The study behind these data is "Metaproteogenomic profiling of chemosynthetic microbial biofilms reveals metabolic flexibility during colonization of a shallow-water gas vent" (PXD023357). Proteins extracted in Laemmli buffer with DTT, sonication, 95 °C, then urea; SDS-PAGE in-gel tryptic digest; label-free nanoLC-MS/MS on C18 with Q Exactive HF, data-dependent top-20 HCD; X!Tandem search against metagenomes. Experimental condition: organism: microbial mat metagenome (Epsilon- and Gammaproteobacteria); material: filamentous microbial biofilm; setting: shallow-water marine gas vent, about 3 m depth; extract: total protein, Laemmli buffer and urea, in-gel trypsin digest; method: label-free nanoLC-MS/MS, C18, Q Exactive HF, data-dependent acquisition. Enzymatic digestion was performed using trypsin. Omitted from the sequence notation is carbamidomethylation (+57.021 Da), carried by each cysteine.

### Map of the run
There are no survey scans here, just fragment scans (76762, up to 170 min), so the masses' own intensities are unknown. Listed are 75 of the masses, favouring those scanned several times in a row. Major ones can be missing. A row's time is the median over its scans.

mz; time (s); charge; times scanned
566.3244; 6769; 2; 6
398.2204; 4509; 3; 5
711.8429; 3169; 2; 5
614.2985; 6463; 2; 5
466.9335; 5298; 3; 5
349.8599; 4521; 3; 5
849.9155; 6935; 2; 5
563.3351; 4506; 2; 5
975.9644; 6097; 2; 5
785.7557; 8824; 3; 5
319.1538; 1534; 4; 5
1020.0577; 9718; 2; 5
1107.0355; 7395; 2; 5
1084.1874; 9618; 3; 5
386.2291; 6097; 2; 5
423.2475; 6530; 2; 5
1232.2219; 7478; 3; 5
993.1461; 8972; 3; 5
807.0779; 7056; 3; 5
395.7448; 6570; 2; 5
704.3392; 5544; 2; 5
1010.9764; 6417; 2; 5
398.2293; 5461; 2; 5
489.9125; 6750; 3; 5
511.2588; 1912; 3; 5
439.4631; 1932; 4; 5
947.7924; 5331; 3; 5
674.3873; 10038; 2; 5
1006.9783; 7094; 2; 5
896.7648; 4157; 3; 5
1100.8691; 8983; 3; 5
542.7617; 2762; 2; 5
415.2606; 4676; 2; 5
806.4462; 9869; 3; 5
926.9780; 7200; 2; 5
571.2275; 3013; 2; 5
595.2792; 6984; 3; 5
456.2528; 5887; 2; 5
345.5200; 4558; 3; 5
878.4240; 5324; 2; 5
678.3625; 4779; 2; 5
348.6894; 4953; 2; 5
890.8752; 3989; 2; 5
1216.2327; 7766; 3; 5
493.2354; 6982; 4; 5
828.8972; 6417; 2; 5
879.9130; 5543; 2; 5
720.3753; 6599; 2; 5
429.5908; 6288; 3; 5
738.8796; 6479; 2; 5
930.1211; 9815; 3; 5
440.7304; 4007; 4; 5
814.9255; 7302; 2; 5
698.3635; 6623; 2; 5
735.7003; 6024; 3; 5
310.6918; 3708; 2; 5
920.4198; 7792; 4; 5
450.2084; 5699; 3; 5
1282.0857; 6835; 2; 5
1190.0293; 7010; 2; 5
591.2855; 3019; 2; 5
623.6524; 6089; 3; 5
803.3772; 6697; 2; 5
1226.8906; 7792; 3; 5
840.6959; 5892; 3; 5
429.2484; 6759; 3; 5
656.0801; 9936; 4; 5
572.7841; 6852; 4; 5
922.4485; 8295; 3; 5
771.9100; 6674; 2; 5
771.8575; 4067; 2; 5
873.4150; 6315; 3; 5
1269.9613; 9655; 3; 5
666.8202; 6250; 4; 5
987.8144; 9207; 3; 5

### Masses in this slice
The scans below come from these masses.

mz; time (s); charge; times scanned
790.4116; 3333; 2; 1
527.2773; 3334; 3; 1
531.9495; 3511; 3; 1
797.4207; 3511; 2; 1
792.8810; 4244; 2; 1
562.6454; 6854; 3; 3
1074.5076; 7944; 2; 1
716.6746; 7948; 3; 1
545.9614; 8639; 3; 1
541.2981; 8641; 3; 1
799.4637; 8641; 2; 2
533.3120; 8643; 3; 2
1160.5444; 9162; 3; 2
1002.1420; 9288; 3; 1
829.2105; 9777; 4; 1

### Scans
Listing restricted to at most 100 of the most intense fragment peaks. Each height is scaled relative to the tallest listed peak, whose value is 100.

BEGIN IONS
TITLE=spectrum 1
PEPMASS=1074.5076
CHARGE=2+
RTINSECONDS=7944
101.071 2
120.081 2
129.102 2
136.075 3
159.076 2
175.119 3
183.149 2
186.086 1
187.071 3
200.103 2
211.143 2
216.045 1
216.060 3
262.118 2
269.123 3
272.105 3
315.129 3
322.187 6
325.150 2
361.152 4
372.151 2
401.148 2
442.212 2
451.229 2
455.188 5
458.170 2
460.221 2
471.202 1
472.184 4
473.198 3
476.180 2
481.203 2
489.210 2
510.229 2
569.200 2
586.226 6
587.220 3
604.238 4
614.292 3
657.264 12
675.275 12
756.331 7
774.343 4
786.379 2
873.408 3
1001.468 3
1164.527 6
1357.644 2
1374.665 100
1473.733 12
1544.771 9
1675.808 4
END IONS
Annotation: imm(Q) 101.07, imm(F) 120.08, imm(Y) 136.08, a2 159.08, y1 175.12, PI-CO internal 183.15, QG internal 186.09, b2 187.07, AQ internal 200.10, PI internal 211.14, b3 315.13, y2 322.19, GTMA internal 361.15, b4 372.15, y3 451.23, b5-H2O 455.19, b5 473.20, b6-H2O 586.23, b6 604.24, y4 614.29, b7-H2O 657.26, b7 675.28, b8-H2O 756.33, b8 774.34, y6 786.38, y7 873.41, y8 1001.47, y9 1164.53, y11-NH3 1357.64, y11 1374.67, y12 1473.73, y13 1544.77, y14 1675.81
Best hit: DAQGTMAVPIYQSTAYEFR
Confidence: firm, 99%
Also possible: nothing close

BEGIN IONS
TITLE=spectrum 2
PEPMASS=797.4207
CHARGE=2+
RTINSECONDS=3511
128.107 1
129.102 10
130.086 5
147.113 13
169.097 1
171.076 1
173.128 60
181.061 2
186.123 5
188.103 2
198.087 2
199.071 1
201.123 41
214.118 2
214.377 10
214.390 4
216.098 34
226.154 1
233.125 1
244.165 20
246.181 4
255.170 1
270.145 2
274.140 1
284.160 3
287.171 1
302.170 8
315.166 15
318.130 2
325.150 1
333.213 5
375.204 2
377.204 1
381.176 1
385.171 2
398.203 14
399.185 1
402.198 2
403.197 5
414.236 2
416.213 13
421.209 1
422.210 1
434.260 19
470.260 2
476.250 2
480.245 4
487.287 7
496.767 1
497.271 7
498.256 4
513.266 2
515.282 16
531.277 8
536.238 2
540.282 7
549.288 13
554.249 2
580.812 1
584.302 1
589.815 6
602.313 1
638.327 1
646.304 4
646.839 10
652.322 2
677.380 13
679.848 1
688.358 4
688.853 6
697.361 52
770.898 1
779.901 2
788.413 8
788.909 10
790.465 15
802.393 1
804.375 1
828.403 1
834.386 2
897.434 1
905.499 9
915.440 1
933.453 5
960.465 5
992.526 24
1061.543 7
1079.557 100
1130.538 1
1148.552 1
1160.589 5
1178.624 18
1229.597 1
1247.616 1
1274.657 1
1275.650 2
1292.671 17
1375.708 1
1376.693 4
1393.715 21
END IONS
Annotation: -
Best hit: no reliable match

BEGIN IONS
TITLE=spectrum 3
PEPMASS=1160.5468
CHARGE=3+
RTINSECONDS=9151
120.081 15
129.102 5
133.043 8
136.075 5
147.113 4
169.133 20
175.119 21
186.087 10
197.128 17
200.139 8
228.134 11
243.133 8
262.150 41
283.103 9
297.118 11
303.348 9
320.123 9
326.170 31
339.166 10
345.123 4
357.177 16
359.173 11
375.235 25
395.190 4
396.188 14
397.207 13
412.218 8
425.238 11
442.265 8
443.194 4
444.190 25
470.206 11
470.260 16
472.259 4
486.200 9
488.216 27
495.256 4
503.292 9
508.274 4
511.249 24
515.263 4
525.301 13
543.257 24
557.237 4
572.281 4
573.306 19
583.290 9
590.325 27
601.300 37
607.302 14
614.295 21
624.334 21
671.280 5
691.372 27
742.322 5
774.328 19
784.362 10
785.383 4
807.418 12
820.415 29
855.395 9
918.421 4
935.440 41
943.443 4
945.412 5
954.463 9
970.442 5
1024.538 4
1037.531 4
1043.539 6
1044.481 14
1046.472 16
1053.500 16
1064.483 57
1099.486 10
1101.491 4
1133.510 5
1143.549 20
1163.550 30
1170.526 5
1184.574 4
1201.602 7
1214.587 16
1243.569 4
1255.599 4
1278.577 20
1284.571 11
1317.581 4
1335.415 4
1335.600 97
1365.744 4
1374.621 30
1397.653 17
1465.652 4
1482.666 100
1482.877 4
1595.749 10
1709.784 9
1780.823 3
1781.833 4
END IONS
Annotation: imm(F) 120.08, imm(C(cam)) 133.04, PV-CO internal 169.13, y1 175.12, AN internal 186.09, PV internal 197.13, NI-CO internal 200.14, NI internal 228.13, b2 243.13, y2 262.15, FGD internal 320.12, PVE internal 326.17, b4-H2O 339.17, PSC internal 345.12, b4 357.18, CVV internal 359.17, y3 375.24, PVEA internal 397.21, a5 442.27, PSCV internal 444.19, b5 470.26, CPVE internal 486.20, y4 503.29, PVEAN internal 511.25, PSCVV internal 543.26, a6 573.31, b6-H2O 583.29, y5 590.33, b6 601.30, PSCVVA internal 614.30, PVEANI internal 624.33, y6 691.37, b8 785.38, y7 820.42, y15²⁺ 855.40, y8-NH3 918.42, y8 935.44, b9 945.41, b10 1044.48, y9-H2O 1046.47, y19²⁺ 1053.50, y9 1064.48, y20²⁺ 1133.51, b11 1143.55, y10 1163.55, b12 1214.59, y11 1278.58, y12-H2O 1317.58, y12 1335.60, b13 1374.62, y13-NH3 1465.65, y13 1482.67, y14 1595.75, y15 1709.78, y16 1780.82, y16 13C 1781.83
Best hit: IEGGLMPSCVVACPVEANIFGDVEDETSQISR
Confidence: good, 85%
Also possible: nothing close

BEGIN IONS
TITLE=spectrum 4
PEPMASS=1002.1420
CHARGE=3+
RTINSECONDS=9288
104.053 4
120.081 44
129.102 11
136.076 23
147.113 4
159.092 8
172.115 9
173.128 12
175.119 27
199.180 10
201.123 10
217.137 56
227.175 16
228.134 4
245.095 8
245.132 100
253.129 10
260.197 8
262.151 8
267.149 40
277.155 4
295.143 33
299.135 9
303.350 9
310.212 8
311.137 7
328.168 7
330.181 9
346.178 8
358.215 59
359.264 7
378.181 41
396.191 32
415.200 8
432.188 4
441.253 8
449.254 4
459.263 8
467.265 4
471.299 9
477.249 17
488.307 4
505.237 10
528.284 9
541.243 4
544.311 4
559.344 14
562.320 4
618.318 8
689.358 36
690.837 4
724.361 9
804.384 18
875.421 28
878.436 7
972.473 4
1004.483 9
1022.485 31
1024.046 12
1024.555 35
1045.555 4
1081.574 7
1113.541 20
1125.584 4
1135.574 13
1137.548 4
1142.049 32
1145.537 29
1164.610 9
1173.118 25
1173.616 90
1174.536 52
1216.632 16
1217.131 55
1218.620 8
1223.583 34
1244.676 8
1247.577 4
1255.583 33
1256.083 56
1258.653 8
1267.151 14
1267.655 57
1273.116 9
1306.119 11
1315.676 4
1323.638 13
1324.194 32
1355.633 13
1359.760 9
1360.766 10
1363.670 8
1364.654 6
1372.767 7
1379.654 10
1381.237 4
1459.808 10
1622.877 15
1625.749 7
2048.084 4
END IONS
Annotation: imm(M) 104.05, imm(F) 120.08, imm(Y) 136.08, imm(W) 159.09, y1 175.12, a2 267.15, b2 295.14, b3-H2O 378.18, b3 396.19, b4-H2O 477.25, b14-H2O²⁺ 804.38, y20²⁺ 1145.54, y22²⁺ 1255.58, y22²⁺ 13C 1256.08, y24²⁺ 1355.63, y12 1379.65, b14 1625.75
Best hit: FFTVYGPWGRPDMAPMLFTDAISNDR
Confidence: tentative, 60%
Also possible: nothing close

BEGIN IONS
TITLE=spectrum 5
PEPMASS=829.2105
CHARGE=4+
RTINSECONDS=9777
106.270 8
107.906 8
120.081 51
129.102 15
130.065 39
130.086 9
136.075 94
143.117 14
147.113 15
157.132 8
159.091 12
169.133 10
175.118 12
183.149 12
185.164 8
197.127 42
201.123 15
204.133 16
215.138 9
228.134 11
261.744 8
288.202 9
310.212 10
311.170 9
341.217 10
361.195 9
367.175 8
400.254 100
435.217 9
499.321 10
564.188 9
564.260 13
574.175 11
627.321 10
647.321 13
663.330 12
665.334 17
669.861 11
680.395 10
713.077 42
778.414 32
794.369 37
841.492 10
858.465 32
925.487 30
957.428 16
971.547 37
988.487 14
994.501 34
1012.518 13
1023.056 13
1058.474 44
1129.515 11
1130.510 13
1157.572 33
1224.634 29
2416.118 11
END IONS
Annotation: imm(F) 120.08, y1-H2O 129.10, y1-NH3 130.09, imm(Y) 136.08, a2 143.12, y1 147.11, PV-CO internal 169.13, PV internal 197.13, y2 204.13, IT internal 215.14, PVL internal 310.21, y4 400.25, y5 499.32, b7-H2O 647.32, b7 665.33, y20³⁺ 713.08, b8 778.41, b9 925.49, y9 971.55, b10-H2O 994.50, b10 1012.52, b11-H2O 1157.57
Best hit: GITANHALFSYPVLM(ox)AADILLLDTQKVPVGK isolated at M+2
Confidence: good, 85%
Also possible: nothing close

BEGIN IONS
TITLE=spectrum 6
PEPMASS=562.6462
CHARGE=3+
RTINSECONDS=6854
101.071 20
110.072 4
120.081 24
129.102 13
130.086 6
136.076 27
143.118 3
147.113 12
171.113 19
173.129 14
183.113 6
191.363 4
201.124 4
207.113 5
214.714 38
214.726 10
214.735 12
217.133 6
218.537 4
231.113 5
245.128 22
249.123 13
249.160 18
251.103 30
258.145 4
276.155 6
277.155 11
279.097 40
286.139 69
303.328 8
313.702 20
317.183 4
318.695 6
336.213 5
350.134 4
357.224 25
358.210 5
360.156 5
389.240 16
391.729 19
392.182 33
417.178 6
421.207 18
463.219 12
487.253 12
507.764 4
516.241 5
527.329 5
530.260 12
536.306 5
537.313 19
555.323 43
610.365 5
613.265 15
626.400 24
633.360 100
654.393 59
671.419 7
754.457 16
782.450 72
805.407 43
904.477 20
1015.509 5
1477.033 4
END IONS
Annotation: imm(Q) 101.07, imm(F) 120.08, y1-H2O 129.10, y1-NH3 130.09, y1 147.11, a2 173.13, b2-H2O 183.11, b2 201.12, PF-CO internal 217.13, PF internal 245.13, y2-H2O 258.15, y2 276.16, y5²⁺ 317.18, b6-H2O²⁺ 318.70, b3 357.22, PFI internal 358.21, DPF internal 360.16, y3 389.24, b7²⁺ 391.73, GDPF internal 417.18, PFIE internal 487.25, y9-H2O²⁺ 507.76, a5 527.33, y4 536.31, b5-H2O 537.31, b5 555.32, a6 626.40, y5 633.36, b6 654.39, a7 754.46, b7 782.45, y7 805.41, y8 904.48, y9-NH3 1015.51
Best hit: SLRPTVQVGDPFIEK
Confidence: firm, 99%
Also possible: nothing close

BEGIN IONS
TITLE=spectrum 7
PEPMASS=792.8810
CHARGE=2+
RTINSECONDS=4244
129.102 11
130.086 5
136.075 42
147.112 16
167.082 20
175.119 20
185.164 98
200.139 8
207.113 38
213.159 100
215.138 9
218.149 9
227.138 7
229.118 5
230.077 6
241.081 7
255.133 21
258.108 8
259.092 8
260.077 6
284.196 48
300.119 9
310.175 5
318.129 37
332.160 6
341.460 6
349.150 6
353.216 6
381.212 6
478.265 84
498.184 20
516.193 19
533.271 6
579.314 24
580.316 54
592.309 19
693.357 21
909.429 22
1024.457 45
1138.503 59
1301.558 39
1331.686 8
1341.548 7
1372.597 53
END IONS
Annotation: y1-H2O 129.10, y1-NH3 130.09, imm(Y) 136.08, y1 147.11, a2 185.16, y2-H2O 200.14, b2 213.16, y2 218.15, ND internal 230.08, b3 284.20, DTT-H2O internal 300.12, DTT internal 318.13, PYA internal 332.16, AYN internal 349.15, y3 381.21, y4 478.27, y5 592.31, y6 693.36, y8 909.43, y9 1024.46, y10 1138.50, y11 1301.56, y12 1372.60
Best hit: VLAYNDDTTNPYAK
Confidence: firm, 99%
Also possible: nothing close

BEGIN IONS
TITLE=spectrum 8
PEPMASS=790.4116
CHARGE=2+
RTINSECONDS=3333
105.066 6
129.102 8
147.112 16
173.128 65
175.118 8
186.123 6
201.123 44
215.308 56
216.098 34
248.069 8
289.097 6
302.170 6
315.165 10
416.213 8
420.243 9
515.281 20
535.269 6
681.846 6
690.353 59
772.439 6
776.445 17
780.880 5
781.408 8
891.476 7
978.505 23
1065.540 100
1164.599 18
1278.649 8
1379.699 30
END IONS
Annotation: y1-H2O 129.10, y1 147.11, a2 173.13, b2 201.12, TN internal 216.10, b3 302.17, VTN internal 315.17, b4 416.21, y4 420.24, b5 515.28, y5 535.27, y13²⁺ 690.35, y7 776.45, prec-H2O²⁺ 781.41, y8 891.48, y9 978.51, y10 1065.54, y11 1164.60, y12 1278.65, y13 1379.70
Best hit: TVTNVSSDVK(me)DSSVK
Confidence: tentative, 55%
Also possible: TVTNVSSDVKD(me)SSVK, speculative, 25%; TVTNVSSD(me)VKDSSVK, speculative, 5%
The site of the modification is ambiguous.

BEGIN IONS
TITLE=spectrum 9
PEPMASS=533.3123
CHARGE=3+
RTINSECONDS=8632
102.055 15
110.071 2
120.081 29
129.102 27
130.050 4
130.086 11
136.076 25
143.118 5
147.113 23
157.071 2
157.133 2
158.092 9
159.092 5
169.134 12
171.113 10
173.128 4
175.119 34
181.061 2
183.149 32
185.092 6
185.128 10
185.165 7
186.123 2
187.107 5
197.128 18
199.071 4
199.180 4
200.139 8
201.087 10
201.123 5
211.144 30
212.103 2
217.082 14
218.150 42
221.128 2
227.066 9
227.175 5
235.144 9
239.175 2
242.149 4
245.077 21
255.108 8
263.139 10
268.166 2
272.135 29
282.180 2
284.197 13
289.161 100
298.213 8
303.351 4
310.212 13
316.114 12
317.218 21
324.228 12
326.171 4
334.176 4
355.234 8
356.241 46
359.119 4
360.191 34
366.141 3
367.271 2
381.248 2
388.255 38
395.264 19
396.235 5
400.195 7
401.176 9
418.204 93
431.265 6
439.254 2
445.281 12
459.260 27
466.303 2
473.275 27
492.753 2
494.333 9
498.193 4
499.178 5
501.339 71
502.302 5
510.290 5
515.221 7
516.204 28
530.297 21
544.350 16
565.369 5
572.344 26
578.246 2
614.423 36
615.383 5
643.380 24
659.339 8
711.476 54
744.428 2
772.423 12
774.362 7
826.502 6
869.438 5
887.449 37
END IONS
Annotation: imm(E) 102.06, y1-H2O 129.10, y1-NH3 130.09, imm(Y) 136.08, y1 147.11, a2 183.15, y2-H2O 200.14, y2-NH3 201.12, b2 211.14, y2 218.15, AVA internal 242.15, LAV internal 284.20, LLA internal 298.21, b3 310.21, AED internal 316.11, y3 317.22, PLL internal 324.23, DPL internal 326.17, YVA internal 334.18, LAVA internal 355.23, y7²⁺ 356.24, PVY internal 360.19, y4 388.26, PLLA internal 395.26, DPLL internal 439.25, a4 445.28, PVYV internal 459.26, b4 473.28, PLLAV internal 494.33, y5 501.34, PVYVA internal 530.30, a5 544.35, PLLAVA internal 565.37, b5 572.34, y6 614.42, a6 615.38, b6 643.38, PVYVAE internal 659.34, y7 711.48, a7 744.43, b7 772.42, y8 826.50, b8-H2O 869.44, b8 887.45
Best hit: LPVYVAEDPLLAVAK
Confidence: firm, 98%
Also possible: nothing close

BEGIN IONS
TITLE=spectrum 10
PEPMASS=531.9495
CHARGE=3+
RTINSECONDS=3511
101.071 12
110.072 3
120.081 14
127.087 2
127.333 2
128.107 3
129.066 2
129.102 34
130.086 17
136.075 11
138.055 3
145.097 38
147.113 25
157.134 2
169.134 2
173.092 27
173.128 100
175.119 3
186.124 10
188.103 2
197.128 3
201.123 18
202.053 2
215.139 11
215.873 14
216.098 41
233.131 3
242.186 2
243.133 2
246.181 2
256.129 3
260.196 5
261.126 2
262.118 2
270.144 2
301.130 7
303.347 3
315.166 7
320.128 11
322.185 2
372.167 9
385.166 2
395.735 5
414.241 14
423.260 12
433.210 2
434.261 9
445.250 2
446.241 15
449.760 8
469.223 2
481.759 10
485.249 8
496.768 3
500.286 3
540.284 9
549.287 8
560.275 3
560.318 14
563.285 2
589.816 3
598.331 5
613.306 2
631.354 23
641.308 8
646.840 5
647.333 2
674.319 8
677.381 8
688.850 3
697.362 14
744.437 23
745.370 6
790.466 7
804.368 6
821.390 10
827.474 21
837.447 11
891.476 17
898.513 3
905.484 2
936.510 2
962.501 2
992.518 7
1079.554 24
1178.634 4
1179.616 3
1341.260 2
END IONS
Annotation: -
Best hit: not identified

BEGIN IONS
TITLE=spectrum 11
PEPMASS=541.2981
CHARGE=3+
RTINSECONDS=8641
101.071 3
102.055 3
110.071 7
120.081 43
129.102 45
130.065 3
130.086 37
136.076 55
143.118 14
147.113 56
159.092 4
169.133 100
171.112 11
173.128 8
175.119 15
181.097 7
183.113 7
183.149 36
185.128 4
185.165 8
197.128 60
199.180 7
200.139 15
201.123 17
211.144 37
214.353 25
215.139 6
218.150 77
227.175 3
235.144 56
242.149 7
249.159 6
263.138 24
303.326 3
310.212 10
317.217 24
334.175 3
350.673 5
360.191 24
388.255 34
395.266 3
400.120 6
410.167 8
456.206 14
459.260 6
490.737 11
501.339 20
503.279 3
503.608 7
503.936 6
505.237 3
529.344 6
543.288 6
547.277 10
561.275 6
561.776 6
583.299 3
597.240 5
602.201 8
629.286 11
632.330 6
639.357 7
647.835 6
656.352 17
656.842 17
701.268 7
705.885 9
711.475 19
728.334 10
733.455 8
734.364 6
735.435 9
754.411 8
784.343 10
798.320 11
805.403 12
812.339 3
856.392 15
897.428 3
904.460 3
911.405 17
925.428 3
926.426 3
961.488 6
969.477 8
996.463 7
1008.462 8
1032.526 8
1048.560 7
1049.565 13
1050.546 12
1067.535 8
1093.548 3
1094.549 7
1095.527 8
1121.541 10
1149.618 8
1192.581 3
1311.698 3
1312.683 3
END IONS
Relative to scan 9, this peptide measures about 23.96 Da heavier. Recurring here: scan 9's b2, b3, y1, y2, y3, y4, y5 and y7. Shifted by that mass: scan 9's b8 to 911.41.
Annotation: imm(E) 102.06, y1-H2O 129.10, y1-NH3 130.09, imm(Y) 136.08, y1 147.11, a2 183.15, y2-H2O 200.14, y2-NH3 201.12, b2 211.14, y2 218.15, AVA internal 242.15, b3 310.21, y3 317.22, YVA internal 334.18, PVY internal 360.19, y4 388.26, PLLA internal 395.27, PVYV internal 459.26, y5 501.34, y12-H2O²⁺ 647.84, y12²⁺ 656.84, y7 711.48, b7-H2O 754.41, b8 911.41, y9-H2O 961.49, b9 1008.46, y10-H2O 1032.53, y10 1050.55, a10 1093.55, b10 1121.54, y11 1149.62, y12 1312.68
Best hit: LPVYVAEDPLLAVAK plus an aluminium ion in place of three protons (+23.958 Da), site not determined
Confidence: good, 90%
Also possible: nothing close

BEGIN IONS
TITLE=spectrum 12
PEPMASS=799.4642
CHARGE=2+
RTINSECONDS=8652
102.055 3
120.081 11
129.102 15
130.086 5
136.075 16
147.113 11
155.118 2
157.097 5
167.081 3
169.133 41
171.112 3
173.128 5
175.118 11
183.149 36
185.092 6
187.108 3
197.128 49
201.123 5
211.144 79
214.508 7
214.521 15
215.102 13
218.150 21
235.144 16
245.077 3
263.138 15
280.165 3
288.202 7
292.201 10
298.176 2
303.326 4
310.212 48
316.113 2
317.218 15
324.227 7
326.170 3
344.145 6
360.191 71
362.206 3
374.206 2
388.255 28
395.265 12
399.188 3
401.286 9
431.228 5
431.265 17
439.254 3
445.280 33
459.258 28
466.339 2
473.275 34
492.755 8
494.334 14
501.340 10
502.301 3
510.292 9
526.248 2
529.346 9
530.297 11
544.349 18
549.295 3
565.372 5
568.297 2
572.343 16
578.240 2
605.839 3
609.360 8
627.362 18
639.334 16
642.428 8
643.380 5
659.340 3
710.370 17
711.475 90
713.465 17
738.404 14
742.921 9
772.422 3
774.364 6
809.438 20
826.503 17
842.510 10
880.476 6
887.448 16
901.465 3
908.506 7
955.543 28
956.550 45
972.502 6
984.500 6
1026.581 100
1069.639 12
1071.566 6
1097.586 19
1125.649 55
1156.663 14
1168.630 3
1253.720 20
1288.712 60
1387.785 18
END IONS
Same neutral mass as scan 9, at another charge and at about the same time. Recurring here: that scan's b8, y1, y2, y3, y4, y5, y7 and y8.
Annotation: imm(E) 102.06, y1-H2O 129.10, y1-NH3 130.09, imm(Y) 136.08, y1 147.11, PV-CO internal 169.13, VA internal 171.11, a2 183.15, PV internal 197.13, y2-NH3 201.12, b2 211.14, y2 218.15, VY-CO internal 235.14, ED internal 245.08, VY internal 263.14, b3-H2O 292.20, b3 310.21, AED internal 316.11, y3 317.22, PLL internal 324.23, DPL internal 326.17, PVY internal 360.19, VYV internal 362.21, y4 388.26, PLLA internal 395.27, DPLL internal 439.25, a4 445.28, PVYV internal 459.26, b4 473.28, PLLAV internal 494.33, y5 501.34, PVYVA internal 530.30, a5 544.35, PLLAVA internal 565.37, b5 572.34, b6 643.38, PVYVAE internal 659.34, y7 711.48, y14²⁺ 742.92, b7 772.42, y8 826.50, b8 887.45, y9 955.54, b9 984.50, y10 1026.58, b10 1097.59, y11 1125.65, y12 1288.71, y13 1387.79
Best hit: LPVYVAEDPLLAVAK
Confidence: firm, 99%
Also possible: nothing close

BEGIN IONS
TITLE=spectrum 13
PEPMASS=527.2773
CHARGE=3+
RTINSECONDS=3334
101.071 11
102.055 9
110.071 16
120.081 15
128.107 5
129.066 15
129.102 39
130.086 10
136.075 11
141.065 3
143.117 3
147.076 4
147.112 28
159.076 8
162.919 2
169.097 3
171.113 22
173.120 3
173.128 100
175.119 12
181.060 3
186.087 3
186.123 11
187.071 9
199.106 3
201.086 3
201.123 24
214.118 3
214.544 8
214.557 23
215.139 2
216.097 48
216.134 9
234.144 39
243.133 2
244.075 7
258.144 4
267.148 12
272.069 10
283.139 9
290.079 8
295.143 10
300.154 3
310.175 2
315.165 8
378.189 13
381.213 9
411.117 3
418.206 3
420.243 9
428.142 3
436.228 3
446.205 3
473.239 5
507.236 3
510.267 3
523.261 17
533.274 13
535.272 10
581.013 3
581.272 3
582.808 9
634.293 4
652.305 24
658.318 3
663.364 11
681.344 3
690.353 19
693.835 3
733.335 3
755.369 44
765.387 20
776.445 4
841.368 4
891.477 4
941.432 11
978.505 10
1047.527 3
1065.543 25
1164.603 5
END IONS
Annotation: -
Best hit: no peptide assigned

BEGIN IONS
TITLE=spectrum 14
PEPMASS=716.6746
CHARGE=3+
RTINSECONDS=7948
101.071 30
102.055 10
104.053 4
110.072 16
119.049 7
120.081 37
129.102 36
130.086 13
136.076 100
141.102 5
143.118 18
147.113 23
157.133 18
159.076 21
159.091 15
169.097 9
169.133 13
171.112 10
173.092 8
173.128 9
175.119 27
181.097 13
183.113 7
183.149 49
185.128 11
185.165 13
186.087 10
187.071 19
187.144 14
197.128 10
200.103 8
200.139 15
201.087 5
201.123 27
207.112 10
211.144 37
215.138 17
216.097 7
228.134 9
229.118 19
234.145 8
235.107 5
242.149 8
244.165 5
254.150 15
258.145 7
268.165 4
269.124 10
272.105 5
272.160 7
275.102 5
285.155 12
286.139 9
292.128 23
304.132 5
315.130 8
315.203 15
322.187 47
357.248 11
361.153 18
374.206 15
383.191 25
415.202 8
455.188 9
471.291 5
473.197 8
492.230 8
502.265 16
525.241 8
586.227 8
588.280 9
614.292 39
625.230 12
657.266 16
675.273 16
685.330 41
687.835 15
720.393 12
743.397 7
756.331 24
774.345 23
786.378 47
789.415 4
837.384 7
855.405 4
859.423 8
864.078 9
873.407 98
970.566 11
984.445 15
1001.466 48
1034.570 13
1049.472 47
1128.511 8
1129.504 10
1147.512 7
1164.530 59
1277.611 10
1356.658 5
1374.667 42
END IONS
The same neutral mass as scan 1, at another charge and at about the same time. The peaks in common include that scan's y1, y2, y4, y6, y7, y8, y9 and y11.
Annotation: imm(Q) 101.07, imm(E) 102.06, imm(M) 104.05, imm(F) 120.08, imm(Y) 136.08, AV-CO internal 143.12, a2 159.08, VP-CO internal 169.13, AV internal 171.11, TA internal 173.09, y1 175.12, PI-CO internal 183.15, QG internal 186.09, b2 187.07, VP internal 197.13, AQ internal 200.10, AY-CO internal 207.11, PI internal 211.14, QS internal 216.10, AY internal 235.11, AVP internal 268.17, YQ internal 292.13, TMA internal 304.13, b3 315.13, y2 322.19, GTMA internal 361.15, PIY internal 374.21, b5-H2O 455.19, b5 473.20, y8-H2O²⁺ 492.23, PIYQ internal 502.27, b6-H2O 586.23, y4 614.29, b7-H2O 657.27, b7 675.27, y5 685.33, y11²⁺ 687.84, b8-H2O 756.33, b8 774.35, y6 786.38, y7-H2O 855.41, y7 873.41, y8-NH3 984.45, y8 1001.47, y9-NH3 1147.51, y9 1164.53, y10 1277.61, y11-H2O 1356.66, y11 1374.67
Best hit: DAQGTMAVPIYQSTAYEFR
Confidence: firm, 99%
Also possible: nothing close

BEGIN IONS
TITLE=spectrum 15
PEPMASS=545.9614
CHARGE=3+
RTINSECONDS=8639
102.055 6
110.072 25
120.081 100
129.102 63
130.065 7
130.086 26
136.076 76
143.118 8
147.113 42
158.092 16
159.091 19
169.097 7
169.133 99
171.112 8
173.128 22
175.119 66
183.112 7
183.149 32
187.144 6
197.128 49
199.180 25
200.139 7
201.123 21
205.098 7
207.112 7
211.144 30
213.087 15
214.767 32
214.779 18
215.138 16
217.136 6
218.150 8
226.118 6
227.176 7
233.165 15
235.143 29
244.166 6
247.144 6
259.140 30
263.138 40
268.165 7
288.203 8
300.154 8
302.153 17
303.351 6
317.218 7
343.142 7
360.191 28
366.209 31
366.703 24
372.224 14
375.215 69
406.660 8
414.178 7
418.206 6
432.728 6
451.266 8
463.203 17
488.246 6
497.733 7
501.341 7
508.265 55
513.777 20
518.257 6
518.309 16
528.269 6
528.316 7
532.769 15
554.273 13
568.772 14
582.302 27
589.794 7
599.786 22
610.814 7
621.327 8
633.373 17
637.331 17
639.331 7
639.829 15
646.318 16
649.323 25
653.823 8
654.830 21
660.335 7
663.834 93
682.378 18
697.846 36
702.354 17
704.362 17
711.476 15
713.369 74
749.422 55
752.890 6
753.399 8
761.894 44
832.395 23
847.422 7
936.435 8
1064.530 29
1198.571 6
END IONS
Relative to scan 9, this peptide measures about 37.95 Da heavier. Recurring here: that scan's b2, y1, y2, y3, y5 and y7.
Annotation: imm(E) 102.06, y1-H2O 129.10, y1-NH3 130.09, imm(Y) 136.08, y1 147.11, a2 183.15, y2-H2O 200.14, y2-NH3 201.12, b2 211.14, y2 218.15, VAE internal 300.15, y3 317.22, PVY internal 360.19, y8²⁺ 432.73, y9-H2O²⁺ 488.25, y5 501.34, y14³⁺ 508.27, y10²⁺ 532.77, y11²⁺ 582.30, y12-H2O²⁺ 654.83, y12²⁺ 663.83, y13-H2O²⁺ 704.36, y7 711.48, y13²⁺ 713.37, y14-H2O²⁺ 752.89, y14²⁺ 761.89, y8-NH3 847.42, y10 1064.53
Best hit: LPVYVAEDPLLAVAK with a calcium ion in place of two protons (+37.947 Da); the site is not settled
Confidence: good, 90%
Also possible: nothing close

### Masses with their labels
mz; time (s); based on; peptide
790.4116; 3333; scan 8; TVTNVSSDVK(me)DSSVK (site uncertain)
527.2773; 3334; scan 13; unlabelled
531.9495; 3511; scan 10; unlabelled
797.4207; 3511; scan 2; unlabelled
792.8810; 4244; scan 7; VLAYNDDTTNPYAK
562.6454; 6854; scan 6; SLRPTVQVGDPFIEK
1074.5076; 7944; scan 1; DAQGTMAVPIYQSTAYEFR
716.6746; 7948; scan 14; DAQGTMAVPIYQSTAYEFR
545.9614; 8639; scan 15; LPVYVAEDPLLAVAK with a calcium ion in place of two protons (+37.947 Da); the site is not settled
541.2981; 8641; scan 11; LPVYVAEDPLLAVAK plus an aluminium ion in place of three protons (+23.958 Da), site not determined
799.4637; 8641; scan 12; LPVYVAEDPLLAVAK
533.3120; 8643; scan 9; LPVYVAEDPLLAVAK
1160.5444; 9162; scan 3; IEGGLMPSCVVACPVEANIFGDVEDETSQISR
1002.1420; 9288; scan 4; FFTVYGPWGRPDMAPMLFTDAISNDR (uncertain)
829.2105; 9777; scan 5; GITANHALFSYPVLM(ox)AADILLLDTQKVPVGK isolated at M+2